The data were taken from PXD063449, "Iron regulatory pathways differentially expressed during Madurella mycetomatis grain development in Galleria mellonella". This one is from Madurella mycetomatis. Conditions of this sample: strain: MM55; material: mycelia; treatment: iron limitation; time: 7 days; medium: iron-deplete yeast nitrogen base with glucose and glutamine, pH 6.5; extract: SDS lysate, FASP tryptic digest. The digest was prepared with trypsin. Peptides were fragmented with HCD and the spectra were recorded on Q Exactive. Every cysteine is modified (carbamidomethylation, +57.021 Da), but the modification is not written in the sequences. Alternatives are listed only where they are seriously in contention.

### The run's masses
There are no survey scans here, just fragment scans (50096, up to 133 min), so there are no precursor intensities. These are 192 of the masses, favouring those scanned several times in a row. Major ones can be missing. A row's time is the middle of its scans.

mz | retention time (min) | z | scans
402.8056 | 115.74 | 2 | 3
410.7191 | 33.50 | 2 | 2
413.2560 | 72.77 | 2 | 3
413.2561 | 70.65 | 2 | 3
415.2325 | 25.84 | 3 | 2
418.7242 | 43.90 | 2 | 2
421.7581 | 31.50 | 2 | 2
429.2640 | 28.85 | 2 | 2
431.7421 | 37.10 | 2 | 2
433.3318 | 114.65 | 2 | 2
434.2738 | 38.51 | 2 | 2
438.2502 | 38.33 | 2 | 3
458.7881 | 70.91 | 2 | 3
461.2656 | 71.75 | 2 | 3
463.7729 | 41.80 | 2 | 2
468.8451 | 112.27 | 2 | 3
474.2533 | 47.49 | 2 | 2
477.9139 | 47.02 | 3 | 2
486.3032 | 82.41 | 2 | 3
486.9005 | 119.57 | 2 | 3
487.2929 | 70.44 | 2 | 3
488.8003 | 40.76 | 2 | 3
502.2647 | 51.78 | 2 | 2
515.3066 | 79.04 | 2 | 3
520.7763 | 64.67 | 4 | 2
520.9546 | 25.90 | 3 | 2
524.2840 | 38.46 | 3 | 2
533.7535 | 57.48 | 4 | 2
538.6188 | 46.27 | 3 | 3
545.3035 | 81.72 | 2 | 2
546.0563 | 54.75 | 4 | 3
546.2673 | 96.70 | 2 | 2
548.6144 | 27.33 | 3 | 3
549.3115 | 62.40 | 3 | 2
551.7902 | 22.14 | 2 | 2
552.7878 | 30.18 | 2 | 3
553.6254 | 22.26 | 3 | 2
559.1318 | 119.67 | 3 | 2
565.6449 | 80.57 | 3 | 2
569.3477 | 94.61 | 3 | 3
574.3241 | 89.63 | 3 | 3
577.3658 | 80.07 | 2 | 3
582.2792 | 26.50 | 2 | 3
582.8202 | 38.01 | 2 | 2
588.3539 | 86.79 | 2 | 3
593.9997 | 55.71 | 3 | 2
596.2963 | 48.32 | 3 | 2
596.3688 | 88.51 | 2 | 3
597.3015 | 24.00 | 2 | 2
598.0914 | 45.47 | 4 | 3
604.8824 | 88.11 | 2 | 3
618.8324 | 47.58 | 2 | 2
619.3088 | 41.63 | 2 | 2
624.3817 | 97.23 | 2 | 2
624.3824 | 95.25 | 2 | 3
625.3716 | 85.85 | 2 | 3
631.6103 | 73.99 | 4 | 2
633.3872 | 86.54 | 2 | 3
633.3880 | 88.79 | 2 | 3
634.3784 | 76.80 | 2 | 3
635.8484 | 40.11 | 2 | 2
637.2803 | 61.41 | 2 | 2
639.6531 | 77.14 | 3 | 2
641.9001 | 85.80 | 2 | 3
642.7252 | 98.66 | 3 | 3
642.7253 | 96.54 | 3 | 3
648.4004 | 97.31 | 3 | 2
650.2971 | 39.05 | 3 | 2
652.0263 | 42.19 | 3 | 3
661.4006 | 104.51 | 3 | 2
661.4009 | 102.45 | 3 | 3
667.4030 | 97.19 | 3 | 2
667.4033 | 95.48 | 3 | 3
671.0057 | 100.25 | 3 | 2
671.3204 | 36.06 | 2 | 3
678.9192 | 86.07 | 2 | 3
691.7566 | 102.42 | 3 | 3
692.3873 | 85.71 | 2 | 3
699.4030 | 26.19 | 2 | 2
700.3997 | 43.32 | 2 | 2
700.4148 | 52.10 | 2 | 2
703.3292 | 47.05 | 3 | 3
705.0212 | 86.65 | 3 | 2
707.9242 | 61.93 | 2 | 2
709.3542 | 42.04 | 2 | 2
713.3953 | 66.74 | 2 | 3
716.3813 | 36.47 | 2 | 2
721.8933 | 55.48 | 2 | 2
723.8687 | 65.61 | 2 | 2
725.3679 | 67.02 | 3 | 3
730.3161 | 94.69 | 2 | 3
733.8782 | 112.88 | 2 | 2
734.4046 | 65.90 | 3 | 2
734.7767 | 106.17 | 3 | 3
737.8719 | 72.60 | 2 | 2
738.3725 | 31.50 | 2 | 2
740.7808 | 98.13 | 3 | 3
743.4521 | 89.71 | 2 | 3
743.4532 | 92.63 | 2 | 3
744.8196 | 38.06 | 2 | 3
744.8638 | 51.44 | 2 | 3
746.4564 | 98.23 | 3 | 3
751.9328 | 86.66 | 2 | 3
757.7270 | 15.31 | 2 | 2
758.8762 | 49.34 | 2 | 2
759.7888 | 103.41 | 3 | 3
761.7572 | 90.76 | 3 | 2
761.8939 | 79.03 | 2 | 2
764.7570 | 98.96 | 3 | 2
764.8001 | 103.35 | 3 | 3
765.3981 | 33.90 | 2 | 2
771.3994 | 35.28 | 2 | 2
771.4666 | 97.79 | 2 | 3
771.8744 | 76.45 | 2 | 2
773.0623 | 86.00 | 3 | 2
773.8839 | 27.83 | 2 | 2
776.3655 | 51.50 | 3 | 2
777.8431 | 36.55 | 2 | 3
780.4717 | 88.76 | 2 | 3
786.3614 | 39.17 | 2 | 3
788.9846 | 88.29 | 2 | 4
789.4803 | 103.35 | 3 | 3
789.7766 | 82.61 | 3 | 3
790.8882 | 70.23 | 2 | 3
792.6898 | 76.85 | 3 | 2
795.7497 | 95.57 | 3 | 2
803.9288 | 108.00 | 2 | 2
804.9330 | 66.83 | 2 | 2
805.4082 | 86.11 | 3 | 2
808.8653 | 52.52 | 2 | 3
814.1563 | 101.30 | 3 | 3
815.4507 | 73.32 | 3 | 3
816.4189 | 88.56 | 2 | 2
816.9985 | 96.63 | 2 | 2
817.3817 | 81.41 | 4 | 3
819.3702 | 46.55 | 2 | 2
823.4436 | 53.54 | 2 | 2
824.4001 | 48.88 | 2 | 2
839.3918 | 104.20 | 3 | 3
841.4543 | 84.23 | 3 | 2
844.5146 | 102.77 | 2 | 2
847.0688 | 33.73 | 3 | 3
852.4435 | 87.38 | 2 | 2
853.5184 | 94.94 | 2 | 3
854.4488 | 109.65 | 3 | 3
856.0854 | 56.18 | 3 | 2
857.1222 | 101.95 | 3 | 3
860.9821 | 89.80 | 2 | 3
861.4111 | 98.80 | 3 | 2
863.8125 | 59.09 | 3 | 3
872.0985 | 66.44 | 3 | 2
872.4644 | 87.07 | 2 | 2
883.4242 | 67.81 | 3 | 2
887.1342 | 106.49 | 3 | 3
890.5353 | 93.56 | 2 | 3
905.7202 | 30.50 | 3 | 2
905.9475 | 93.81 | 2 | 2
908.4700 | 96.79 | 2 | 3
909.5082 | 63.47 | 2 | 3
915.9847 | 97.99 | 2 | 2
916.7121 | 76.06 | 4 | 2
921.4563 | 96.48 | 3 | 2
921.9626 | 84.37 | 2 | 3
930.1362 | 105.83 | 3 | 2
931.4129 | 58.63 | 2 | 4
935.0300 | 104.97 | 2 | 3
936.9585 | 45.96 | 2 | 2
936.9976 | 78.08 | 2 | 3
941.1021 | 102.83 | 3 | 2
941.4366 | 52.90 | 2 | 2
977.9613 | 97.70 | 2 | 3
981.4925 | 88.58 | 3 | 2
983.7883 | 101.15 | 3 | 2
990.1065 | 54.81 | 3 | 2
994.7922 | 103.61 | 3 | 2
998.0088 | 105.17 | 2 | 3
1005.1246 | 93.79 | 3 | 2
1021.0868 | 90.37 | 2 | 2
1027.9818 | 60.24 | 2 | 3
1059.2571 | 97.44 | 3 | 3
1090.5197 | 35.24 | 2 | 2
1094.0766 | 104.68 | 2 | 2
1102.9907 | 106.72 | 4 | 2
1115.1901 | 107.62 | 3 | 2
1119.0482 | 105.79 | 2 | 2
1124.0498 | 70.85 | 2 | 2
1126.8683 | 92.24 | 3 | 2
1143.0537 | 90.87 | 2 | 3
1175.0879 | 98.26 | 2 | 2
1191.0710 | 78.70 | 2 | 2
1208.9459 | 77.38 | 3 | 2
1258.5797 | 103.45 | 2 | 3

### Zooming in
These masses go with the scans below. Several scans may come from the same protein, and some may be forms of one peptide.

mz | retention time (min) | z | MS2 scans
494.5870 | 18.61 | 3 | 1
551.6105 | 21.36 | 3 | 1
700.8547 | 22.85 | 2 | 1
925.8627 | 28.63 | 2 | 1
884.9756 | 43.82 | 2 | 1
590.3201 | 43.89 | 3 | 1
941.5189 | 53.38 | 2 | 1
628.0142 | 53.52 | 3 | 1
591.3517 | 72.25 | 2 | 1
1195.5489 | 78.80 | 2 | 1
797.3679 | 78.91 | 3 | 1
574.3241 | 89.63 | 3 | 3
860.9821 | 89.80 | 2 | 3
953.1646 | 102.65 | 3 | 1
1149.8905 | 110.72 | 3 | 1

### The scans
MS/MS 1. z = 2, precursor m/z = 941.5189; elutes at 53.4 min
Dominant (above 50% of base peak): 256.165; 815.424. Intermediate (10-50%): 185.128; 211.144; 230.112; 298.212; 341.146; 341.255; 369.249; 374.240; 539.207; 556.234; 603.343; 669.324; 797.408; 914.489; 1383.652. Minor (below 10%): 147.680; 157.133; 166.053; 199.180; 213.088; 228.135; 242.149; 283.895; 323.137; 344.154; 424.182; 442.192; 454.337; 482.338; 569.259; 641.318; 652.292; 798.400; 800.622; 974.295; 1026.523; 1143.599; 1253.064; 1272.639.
Leading candidate: LAALLQETQVPDTQNLK - secure, 99%
Source protein: Importin subunit beta-4 (MMYC01_200851, A0A175WGT3)
Fragment ions:
374.240	y3
603.343	y5
815.424	y7
914.489	y8
1143.599	y10
1272.639	y11
185.128	b2
256.165	b3
369.249	b4
482.338	b5
797.408	y7-H2O
798.400	y7-NH3
157.133	a2
341.255	a4
454.337	a5
213.088	internal PD
228.135	internal QV
230.112	internal TQ
242.149	internal LQ
298.212	internal ALL
344.154	internal TQN
442.192	internal PDTQ
556.234	internal PDTQN

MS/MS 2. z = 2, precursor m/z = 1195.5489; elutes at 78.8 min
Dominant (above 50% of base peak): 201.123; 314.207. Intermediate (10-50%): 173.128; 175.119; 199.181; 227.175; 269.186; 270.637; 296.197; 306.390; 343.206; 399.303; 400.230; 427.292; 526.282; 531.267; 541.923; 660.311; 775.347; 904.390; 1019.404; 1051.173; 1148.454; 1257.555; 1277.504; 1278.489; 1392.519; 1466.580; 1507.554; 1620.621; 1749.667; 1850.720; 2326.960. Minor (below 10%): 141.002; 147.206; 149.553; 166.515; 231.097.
Leading candidate: SLLILTEIDDEEDEDEMGPAR - secure, 99%
Source protein: Importin subunit beta-4 (MMYC01_200851, A0A175WGT3)
Fragment ions:
175.119	y1
343.206	y3
400.230	y4
531.267	y5
660.311	y6
775.347	y7
904.390	y8
1019.404	y9
1148.454	y10
1277.504	y11
1392.519	y12
1507.554	y13
1620.621	y14
1749.667	y15
1850.720	y16
201.123	b2
314.207	b3
427.292	b4
296.197	b3-H2O
173.128	a2
199.181	internal LL-CO
227.175	internal LL
231.097	internal TE

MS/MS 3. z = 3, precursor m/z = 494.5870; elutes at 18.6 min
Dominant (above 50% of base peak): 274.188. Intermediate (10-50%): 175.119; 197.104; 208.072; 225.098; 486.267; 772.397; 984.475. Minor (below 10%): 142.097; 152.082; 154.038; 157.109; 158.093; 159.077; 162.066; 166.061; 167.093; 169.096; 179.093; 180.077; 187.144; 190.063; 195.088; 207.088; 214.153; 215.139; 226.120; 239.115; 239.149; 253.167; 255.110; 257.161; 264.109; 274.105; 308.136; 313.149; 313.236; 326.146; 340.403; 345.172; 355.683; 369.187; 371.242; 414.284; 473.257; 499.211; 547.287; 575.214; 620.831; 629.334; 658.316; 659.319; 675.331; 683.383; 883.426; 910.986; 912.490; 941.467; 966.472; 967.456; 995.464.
Leading candidate: SHTLRDPQSADVR - secure, 99%
Source protein: Importin subunit beta-4 (MMYC01_200851, A0A175WGT3)
Fragment ions:
175.119	y1
274.188	y2
547.287	y5
772.397	y7
629.334	y11(2+)
225.098	b2
326.146	b3
355.683	b6(2+)
157.109	y1-H2O
158.093	y1-NH3
257.161	y2-NH3
658.316	y6-NH3
207.088	b2-H2O
308.136	b3-H2O
197.104	a2
159.077	internal SA
187.144	internal TL-CO
215.139	internal TL
226.120	internal PQ
239.115	internal HT
274.105	internal SAD
313.149	internal PQS
369.187	internal RDP
371.242	internal TLR
486.267	internal TLRD

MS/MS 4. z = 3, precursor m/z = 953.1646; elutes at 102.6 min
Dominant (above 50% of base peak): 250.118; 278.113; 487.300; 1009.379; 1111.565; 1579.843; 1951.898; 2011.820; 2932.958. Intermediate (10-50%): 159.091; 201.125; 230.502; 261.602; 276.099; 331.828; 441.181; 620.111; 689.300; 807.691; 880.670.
Leading candidate: NYYANPESLLLLIEIAATHEDVNVR - uncertain, 60%
Source protein: Importin subunit beta-4 (MMYC01_200851, A0A175WGT3), if the peptide is right
Fragment ions:
487.300	y4
1111.565	y10
1579.843	y14
278.113	b2
441.181	b3
250.118	a2
201.125	internal SL

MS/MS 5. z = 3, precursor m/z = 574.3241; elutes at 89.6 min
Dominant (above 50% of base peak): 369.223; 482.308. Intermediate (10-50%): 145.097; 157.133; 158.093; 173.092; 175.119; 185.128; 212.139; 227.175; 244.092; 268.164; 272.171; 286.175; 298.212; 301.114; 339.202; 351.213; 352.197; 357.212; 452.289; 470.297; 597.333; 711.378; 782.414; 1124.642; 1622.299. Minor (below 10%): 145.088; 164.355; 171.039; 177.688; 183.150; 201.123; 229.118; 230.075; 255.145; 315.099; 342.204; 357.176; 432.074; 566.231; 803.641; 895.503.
Leading candidate: TALALLDQLANDLPPR - secure, 99%
Source protein: Importin subunit beta-4 (MMYC01_200851, A0A175WGT3)
Fragment ions:
175.119	y1
272.171	y2
369.223	y3
482.308	y4
597.333	y5
711.378	y6
782.414	y7
895.503	y8
173.092	b2
286.175	b3
357.212	b4
470.297	b5
1124.642	b11
158.093	y1-NH3
255.145	y2-NH3
351.213	y3-H2O
352.197	y3-NH3
268.164	b3-H2O
339.202	b4-H2O
452.289	b5-H2O
145.097	a2
157.133	internal AL-CO
185.128	internal AL
201.123	internal LD-CO
227.175	internal LL
229.118	internal LD
230.075	internal ND
244.092	internal DQ
298.212	internal LAL
301.114	internal AND
342.204	internal LLD
357.176	internal LDQ

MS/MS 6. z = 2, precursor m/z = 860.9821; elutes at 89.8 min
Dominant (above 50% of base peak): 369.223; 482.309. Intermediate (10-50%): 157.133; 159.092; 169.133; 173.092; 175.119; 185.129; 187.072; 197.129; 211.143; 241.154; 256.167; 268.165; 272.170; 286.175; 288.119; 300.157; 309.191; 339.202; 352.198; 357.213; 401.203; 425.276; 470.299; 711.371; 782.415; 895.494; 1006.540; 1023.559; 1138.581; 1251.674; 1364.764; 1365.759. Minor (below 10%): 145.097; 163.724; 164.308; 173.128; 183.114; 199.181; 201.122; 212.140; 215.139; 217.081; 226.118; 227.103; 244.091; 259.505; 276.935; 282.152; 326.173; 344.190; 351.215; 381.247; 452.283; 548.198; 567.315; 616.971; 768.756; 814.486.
The same neutral mass as scan 5, in a different charge state and at about the same time. Recurring here: that scan's b5, y1, y2, y3, y4, y6, y7 and y8.
Leading candidate: TALALLDQLANDLPPR - secure, 99%
Source protein: Importin subunit beta-4 (MMYC01_200851, A0A175WGT3)
Fragment ions:
175.119	y1
272.170	y2
369.223	y3
482.309	y4
711.371	y6
782.415	y7
895.494	y8
1023.559	y9
1138.581	y10
1251.674	y11
1364.764	y12
173.092	b2
286.175	b3
357.213	b4
470.299	b5
351.215	y3-H2O
352.198	y3-NH3
1006.540	y9-NH3
268.165	b3-H2O
339.202	b4-H2O
452.283	b5-H2O
145.097	a2
157.133	internal AL-CO
185.129	internal AL
211.143	internal LP
244.091	internal DQ
256.167	internal ALA
326.173	internal DLP
1365.759	y12 M+1

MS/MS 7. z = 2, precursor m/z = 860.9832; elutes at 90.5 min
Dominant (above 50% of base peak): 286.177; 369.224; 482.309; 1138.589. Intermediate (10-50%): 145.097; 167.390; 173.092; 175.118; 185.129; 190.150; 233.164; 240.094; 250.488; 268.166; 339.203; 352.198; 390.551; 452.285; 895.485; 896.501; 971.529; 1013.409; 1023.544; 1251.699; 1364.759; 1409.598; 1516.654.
Same neutral mass as scan 5, at another charge. Shared peaks include scan 5's b2, b3, y1, y3, y4 and y8.
Leading candidate: TALALLDQLANDLPPR - secure, 99%
Source protein: Importin subunit beta-4 (MMYC01_200851, A0A175WGT3)
Fragment ions:
175.118	y1
369.224	y3
482.309	y4
895.485	y8
1023.544	y9
1138.589	y10
1364.759	y12
173.092	b2
286.177	b3
352.198	y3-NH3
268.166	b3-H2O
339.203	b4-H2O
452.285	b5-H2O
145.097	a2
185.129	internal AL

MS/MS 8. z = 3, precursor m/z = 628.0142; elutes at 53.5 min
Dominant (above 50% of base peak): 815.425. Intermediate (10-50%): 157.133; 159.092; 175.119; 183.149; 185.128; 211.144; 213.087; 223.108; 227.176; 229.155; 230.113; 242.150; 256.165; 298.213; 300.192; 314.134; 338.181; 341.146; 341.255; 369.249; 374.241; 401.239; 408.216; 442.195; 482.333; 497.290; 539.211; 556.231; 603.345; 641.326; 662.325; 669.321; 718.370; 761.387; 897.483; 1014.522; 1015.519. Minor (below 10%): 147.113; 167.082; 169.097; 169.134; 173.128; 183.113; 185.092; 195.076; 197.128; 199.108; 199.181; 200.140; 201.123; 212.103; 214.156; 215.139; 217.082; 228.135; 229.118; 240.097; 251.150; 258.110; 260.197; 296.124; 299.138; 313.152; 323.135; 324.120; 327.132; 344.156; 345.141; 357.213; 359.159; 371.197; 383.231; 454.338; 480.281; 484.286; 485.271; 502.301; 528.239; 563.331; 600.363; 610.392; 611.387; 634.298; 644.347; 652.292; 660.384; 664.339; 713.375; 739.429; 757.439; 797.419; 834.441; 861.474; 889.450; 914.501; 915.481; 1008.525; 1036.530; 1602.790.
The same neutral mass as scan 1, in a different charge state and at about the same time. The peaks in common include scan 1's b2, b3, b4, b5, y3, y5, y7 and y8.
Leading candidate: LAALLQETQVPDTQNLK - secure, 99%
Source protein: Importin subunit beta-4 (MMYC01_200851, A0A175WGT3)
Fragment ions:
147.113	y1
260.197	y2
374.241	y3
502.301	y4
603.345	y5
718.370	y6
815.425	y7
408.216	y7(2+)
914.501	y8
185.128	b2
256.165	b3
369.249	b4
482.333	b5
610.392	b6
739.429	b7
357.213	y3-NH3
484.286	y4-H2O
485.271	y4-NH3
797.419	y7-H2O
157.133	a2
341.255	a4
454.338	a5
296.124	internal PDT-H2O
298.213	internal ALL
314.134	internal PDT
327.132	internal DTQ-H2O
341.146	internal QET-H2O
344.156	internal TQN
345.141	internal DTQ
359.159	internal QET
442.195	internal PDTQ
669.321	internal PDTQNL

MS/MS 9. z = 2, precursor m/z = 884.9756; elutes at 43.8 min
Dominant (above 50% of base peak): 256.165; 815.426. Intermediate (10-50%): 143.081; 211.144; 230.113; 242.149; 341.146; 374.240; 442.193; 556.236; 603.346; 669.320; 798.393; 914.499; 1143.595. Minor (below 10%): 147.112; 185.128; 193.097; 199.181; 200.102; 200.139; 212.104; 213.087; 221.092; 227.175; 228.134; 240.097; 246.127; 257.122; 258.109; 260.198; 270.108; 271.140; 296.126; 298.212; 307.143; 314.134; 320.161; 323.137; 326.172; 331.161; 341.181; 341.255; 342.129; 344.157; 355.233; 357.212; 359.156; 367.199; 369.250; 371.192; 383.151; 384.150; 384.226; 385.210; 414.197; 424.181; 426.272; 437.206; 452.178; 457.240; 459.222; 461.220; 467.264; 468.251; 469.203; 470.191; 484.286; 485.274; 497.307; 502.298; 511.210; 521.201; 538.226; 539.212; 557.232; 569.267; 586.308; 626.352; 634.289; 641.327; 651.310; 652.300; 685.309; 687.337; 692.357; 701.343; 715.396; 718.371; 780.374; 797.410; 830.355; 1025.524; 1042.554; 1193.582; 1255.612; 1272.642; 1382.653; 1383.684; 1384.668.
Compared with scan 8, this peptide measures about 113.08 Da lighter. Shared peaks include scan 8's y1, y2, y3, y4, y5, y6, y7 and y8. Moved by the same mass: that scan's b3 to 143.081 (b2 here), b4 to 256.165 (b3 here), b5 to 369.250 (b4 here), b6 to 497.307 (b5 here), b7 to 626.352 (b6 here).
Leading candidate: AALLQETQVPDTQNLK - secure, 99%
Source protein: Importin subunit beta-4 (MMYC01_200851, A0A175WGT3)
Fragment ions:
147.112	y1
260.198	y2
374.240	y3
502.298	y4
603.346	y5
718.371	y6
815.426	y7
914.499	y8
1042.554	y9
1143.595	y10
1272.642	y11
143.081	b2
256.165	b3
369.250	b4
497.307	b5
626.352	b6
357.212	y3-NH3
484.286	y4-H2O
485.274	y4-NH3
701.343	y6-NH3
797.410	y7-H2O
798.393	y7-NH3
1025.524	y9-NH3
1255.612	y11-NH3
1383.684	y12-NH3
341.255	a4
185.128	internal AL
199.181	internal LL-CO
200.139	internal QV-CO
212.104	internal TQ-H2O
213.087	internal PD
227.175	internal LL
228.134	internal QV
230.113	internal TQ
240.097	internal QE-H2O
242.149	internal LQ
258.109	internal QE
296.126	internal PDT-H2O
298.212	internal ALL
314.134	internal PDT
341.146	internal QET-H2O
344.157	internal TQN
355.233	internal LLQ
359.156	internal QET
371.192	internal LQE
426.272	internal ALLQ
442.193	internal PDTQ
457.240	internal TQNL
556.236	internal PDTQN
669.320	internal PDTQNL

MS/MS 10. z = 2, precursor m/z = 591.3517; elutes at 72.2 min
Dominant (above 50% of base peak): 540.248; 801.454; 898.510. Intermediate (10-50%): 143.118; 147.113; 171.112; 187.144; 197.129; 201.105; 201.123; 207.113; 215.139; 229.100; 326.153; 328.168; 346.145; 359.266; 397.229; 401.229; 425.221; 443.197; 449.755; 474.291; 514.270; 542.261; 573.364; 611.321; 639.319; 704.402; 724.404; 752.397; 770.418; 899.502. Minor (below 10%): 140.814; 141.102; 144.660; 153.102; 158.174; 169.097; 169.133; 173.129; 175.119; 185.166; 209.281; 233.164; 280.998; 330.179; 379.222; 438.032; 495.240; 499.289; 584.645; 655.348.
Leading candidate: GLIPPMVDVLK - secure, 99%
Source protein: Importin subunit beta-4 (MMYC01_200851, A0A175WGT3)
Fragment ions:
147.113	y1
359.266	y3
474.291	y4
573.364	y5
704.402	y6
801.454	y7
401.229	y7(2+)
898.510	y8
449.755	y8(2+)
171.112	b2
153.102	b2-H2O
143.118	a2
326.153	internal PPM
328.168	internal PMV
346.145	internal MVD
425.221	internal PPMV
443.197	internal PMVD
540.248	internal PPMVD
542.261	internal PMVDV
639.319	internal PPMVDV
655.348	internal PMVDVL

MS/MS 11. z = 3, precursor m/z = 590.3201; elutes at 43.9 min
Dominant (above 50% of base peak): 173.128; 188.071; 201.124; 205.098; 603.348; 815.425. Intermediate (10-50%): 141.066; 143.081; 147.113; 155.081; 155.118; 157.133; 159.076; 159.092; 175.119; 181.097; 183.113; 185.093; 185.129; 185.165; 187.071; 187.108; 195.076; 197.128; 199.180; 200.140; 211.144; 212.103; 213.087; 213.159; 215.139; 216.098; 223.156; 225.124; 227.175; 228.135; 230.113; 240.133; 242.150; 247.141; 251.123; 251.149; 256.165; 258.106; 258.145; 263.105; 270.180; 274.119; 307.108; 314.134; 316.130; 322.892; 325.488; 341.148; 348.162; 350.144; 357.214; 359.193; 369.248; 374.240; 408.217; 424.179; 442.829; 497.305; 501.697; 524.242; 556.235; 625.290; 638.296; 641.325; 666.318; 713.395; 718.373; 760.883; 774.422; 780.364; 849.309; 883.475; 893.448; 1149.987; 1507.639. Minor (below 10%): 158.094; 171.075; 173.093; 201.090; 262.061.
Same neutral mass as scan 9, at another charge and at about the same time. The peaks in common include that scan's b3, b4, b5, y1, y3, y5, y6 and y7.
Leading candidate: AALLQETQVPDTQNLK - secure, 99%
Source protein: Importin subunit beta-4 (MMYC01_200851, A0A175WGT3)
Fragment ions:
147.113	y1
374.240	y3
603.348	y5
718.373	y6
815.425	y7
408.217	y7(2+)
143.081	b2
256.165	b3
369.248	b4
497.305	b5
357.214	y3-NH3

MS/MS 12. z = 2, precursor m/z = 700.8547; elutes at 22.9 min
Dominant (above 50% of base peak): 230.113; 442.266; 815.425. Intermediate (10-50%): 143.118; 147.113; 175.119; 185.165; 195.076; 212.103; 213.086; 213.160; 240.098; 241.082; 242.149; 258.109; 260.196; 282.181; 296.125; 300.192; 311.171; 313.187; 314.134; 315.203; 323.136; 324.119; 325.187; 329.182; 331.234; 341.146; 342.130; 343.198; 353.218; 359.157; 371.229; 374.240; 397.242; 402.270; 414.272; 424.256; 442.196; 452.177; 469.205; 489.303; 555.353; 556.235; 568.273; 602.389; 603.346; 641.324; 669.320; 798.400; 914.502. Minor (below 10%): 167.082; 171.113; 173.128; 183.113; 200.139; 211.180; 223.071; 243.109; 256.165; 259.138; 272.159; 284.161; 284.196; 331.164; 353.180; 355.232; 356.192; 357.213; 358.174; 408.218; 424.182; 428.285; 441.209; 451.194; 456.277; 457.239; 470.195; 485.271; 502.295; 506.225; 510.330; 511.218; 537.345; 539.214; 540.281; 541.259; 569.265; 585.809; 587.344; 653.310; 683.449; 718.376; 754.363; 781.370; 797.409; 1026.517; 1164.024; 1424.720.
Relative to scan 9, the neutral mass is about 368.24 Da lighter. Shared peaks include scan 9's y1, y2, y3, y4, y5, y6, y7 and y8. Moved by the same mass: scan 9's b6 to 258.109 (b2 here).
Leading candidate: QETQVPDTQNLK - secure, 99%
Source protein: Importin subunit beta-4 (MMYC01_200851, A0A175WGT3)
Fragment ions:
147.113	y1
260.196	y2
374.240	y3
502.295	y4
603.346	y5
718.376	y6
815.425	y7
408.218	y7(2+)
914.502	y8
258.109	b2
359.157	b3
357.213	y3-NH3
485.271	y4-NH3
797.409	y7-H2O
798.400	y7-NH3
240.098	b2-H2O
241.082	b2-NH3
341.146	b3-H2O
342.130	b3-NH3
469.205	b4-H2O
568.273	b5-H2O
230.113	a2
331.164	a3
296.125	internal PDT-H2O
311.171	internal TQV-H2O
314.134	internal PDT
325.187	internal QVP
329.182	internal TQV
356.192	internal QNL
442.196	internal PDTQ
457.239	internal TQNL
556.235	internal PDTQN
669.320	internal PDTQNL

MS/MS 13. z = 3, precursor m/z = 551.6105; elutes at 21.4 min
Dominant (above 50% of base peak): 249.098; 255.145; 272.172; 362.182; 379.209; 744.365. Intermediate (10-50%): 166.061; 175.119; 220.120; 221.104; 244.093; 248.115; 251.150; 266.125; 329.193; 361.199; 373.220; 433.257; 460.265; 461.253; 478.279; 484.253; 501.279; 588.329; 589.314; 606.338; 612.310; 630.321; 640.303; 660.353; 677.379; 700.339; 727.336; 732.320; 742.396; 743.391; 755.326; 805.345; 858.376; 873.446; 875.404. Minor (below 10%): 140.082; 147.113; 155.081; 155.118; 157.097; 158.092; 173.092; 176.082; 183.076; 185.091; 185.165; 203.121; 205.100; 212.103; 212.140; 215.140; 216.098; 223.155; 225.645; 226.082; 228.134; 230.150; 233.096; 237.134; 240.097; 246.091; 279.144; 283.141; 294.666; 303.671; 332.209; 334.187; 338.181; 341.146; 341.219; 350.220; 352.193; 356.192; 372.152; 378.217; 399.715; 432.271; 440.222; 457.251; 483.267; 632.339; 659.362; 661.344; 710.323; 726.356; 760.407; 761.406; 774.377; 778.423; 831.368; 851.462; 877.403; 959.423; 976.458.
Leading candidate: QHLVQATMNEQTPR - secure, 99%
Source protein: Importin subunit beta-4 (MMYC01_200851, A0A175WGT3)
Fragment ions:
175.119	y1
272.172	y2
373.220	y3
501.279	y4
630.321	y5
744.365	y6
875.404	y7
976.458	y8
266.125	b2
379.209	b3
478.279	b4
606.338	b5
303.671	b5(2+)
677.379	b6
778.423	b7
158.092	y1-NH3
255.145	y2-NH3
356.192	y3-NH3
483.267	y4-H2O
484.253	y4-NH3
612.310	y5-H2O
726.356	y6-H2O
727.336	y6-NH3
858.376	y7-NH3
959.423	y8-NH3
248.115	b2-H2O
249.098	b2-NH3
361.199	b3-H2O
362.182	b3-NH3
460.265	b4-H2O
461.253	b4-NH3
588.329	b5-H2O
589.314	b5-NH3
294.666	b5-H2O(2+)
659.362	b6-H2O
660.353	b6-NH3
760.407	b7-H2O
155.081	internal AT-H2O
173.092	internal AT
205.100	internal TM-CO
216.098	internal NE-CO
223.155	internal HL-CO
226.082	internal NE-H2O
228.134	internal VQ
233.096	internal TM
244.093	internal NE
246.091	internal MN
251.150	internal HL
341.219	internal LVQ
350.220	internal HLV
372.152	internal NEQ

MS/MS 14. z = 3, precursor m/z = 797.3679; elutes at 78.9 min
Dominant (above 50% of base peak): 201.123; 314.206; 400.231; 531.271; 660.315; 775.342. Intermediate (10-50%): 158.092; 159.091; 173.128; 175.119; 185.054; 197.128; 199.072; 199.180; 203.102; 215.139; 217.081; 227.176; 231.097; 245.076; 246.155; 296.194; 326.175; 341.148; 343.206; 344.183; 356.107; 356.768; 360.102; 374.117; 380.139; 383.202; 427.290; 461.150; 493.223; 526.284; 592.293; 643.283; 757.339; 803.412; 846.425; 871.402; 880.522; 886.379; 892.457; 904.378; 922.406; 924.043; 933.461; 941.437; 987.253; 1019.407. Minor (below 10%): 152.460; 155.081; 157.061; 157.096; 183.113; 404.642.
The same neutral mass as scan 2, at another charge and at about the same time. The peaks in common include that scan's y1, y3, y4, y5, y6, y7, y8 and y9.
Leading candidate: SLLILTEIDDEEDEDEMGPAR - secure, 99%
Source protein: Importin subunit beta-4 (MMYC01_200851, A0A175WGT3)
Fragment ions:
175.119	y1
246.155	y2
343.206	y3
400.231	y4
531.271	y5
660.315	y6
775.342	y7
904.378	y8
1019.407	y9
201.123	b2
314.206	b3
427.290	b4
158.092	y1-NH3
383.202	y4-NH3
643.283	y6-NH3
757.339	y7-H2O
886.379	y8-H2O
183.113	b2-H2O
296.194	b3-H2O
173.128	a2
155.081	internal GP
197.128	internal LT-H2O
199.180	internal LL-CO
203.102	internal TE-CO
215.139	internal LT
217.081	internal DE-CO
227.176	internal LL
231.097	internal TE
245.076	internal DE
344.183	internal LTE
356.107	internal DEE-H2O
360.102	internal DDE
374.117	internal DEE

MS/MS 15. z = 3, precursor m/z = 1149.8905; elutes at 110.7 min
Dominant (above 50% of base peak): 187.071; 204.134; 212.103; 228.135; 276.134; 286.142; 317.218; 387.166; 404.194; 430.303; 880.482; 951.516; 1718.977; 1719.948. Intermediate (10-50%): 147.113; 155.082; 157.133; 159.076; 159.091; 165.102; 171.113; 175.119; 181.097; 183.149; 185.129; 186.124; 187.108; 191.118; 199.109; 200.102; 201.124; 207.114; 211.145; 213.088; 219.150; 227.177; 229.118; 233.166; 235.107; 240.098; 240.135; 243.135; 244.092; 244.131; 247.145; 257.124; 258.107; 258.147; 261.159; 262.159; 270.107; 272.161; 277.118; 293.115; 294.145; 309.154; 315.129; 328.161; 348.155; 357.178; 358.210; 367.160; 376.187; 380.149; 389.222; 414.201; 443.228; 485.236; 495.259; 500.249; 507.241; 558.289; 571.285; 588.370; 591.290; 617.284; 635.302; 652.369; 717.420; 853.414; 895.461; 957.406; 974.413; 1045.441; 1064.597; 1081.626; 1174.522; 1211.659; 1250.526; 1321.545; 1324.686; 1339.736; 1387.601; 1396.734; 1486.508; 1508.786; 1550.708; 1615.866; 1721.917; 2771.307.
Leading candidate: DAVQAGDDEKTEQAFEVFQQFLAYESALLGK - secure, 99%
Source protein: Importin subunit beta-4 (MMYC01_200851, A0A175WGT3)
Fragment ions:
147.113	y1
204.134	y2
317.218	y3
430.303	y4
588.370	y6
717.420	y7
880.482	y8
951.516	y9
1064.597	y10
1211.659	y11
1339.736	y12
187.071	b2
286.142	b3
414.201	b4
485.236	b5
1387.601	b13
186.124	y2-H2O
187.108	y2-NH3
159.076	a2
258.147	a3
244.092	internal AGD
257.124	internal QAG
272.161	internal SAL
348.155	internal AFE
376.187	internal FEV
389.222	internal QFL
404.194	internal FQQ
495.259	internal FLAY

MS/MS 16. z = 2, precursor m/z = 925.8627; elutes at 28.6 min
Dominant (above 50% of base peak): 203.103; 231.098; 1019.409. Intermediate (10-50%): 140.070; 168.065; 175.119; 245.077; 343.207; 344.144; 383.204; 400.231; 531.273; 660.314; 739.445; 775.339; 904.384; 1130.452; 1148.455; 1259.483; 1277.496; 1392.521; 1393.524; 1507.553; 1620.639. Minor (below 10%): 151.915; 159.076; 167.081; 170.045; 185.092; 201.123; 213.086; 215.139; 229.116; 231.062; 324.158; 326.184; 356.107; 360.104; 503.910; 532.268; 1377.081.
Compared with scan 14, this peptide measures about 539.37 Da lighter. The peaks in common include that scan's y1, y3, y4, y5, y6, y7, y8 and y9.
Leading candidate: TEIDDEEDEDEMGPAR - secure, 99%
Source protein: Importin subunit beta-4 (MMYC01_200851, A0A175WGT3)
Fragment ions:
175.119	y1
343.207	y3
400.231	y4
531.273	y5
660.314	y6
775.339	y7
904.384	y8
1019.409	y9
1148.455	y10
1277.496	y11
1392.521	y12
1507.553	y13
1620.639	y14
231.098	b2
326.184	y3-NH3
383.204	y4-NH3
1130.452	y10-H2O
1259.483	y11-H2O
213.086	b2-H2O
203.103	a2
201.123	internal ID-CO
229.116	internal ID
231.062	internal DD
245.077	internal DE
344.144	internal IDD
360.104	internal DDE
1393.524	y12 M+1

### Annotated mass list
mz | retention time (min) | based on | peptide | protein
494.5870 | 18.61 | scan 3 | SHTLRDPQSADVR | Importin subunit beta-4 (A0A175WGT3)
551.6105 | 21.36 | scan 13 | QHLVQATMNEQTPR | Importin subunit beta-4 (A0A175WGT3)
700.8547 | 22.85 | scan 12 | QETQVPDTQNLK | Importin subunit beta-4 (A0A175WGT3)
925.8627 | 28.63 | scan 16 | TEIDDEEDEDEMGPAR | Importin subunit beta-4 (A0A175WGT3)
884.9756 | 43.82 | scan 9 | AALLQETQVPDTQNLK | Importin subunit beta-4 (A0A175WGT3)
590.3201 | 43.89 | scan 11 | AALLQETQVPDTQNLK | Importin subunit beta-4 (A0A175WGT3)
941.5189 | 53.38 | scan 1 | LAALLQETQVPDTQNLK | Importin subunit beta-4 (A0A175WGT3)
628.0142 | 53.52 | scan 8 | LAALLQETQVPDTQNLK | Importin subunit beta-4 (A0A175WGT3)
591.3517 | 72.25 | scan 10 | GLIPPMVDVLK | Importin subunit beta-4 (A0A175WGT3)
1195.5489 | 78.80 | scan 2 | SLLILTEIDDEEDEDEMGPAR | Importin subunit beta-4 (A0A175WGT3)
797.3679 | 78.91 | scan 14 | SLLILTEIDDEEDEDEMGPAR | Importin subunit beta-4 (A0A175WGT3)
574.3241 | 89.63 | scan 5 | TALALLDQLANDLPPR | Importin subunit beta-4 (A0A175WGT3)
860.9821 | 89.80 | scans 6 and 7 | TALALLDQLANDLPPR | Importin subunit beta-4 (A0A175WGT3)
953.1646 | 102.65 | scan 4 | NYYANPESLLLLIEIAATHEDVNVR (uncertain) | Importin subunit beta-4 (A0A175WGT3), if the peptide is right
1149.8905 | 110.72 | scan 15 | DAVQAGDDEKTEQAFEVFQQFLAYESALLGK | Importin subunit beta-4 (A0A175WGT3)

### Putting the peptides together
- Scans 1, 2, 3, 5, 6, 7, 8, 9, 10, 11, 12, 13, 14, 15 and 16: 10 peptides of Importin subunit beta-4 (MMYC01_200851, A0A175WGT3). These scans cover residues 6-22, 83-96, 167-179, 207-248 and 303-339 of its 1096 residues. Scan 4 may belong here too.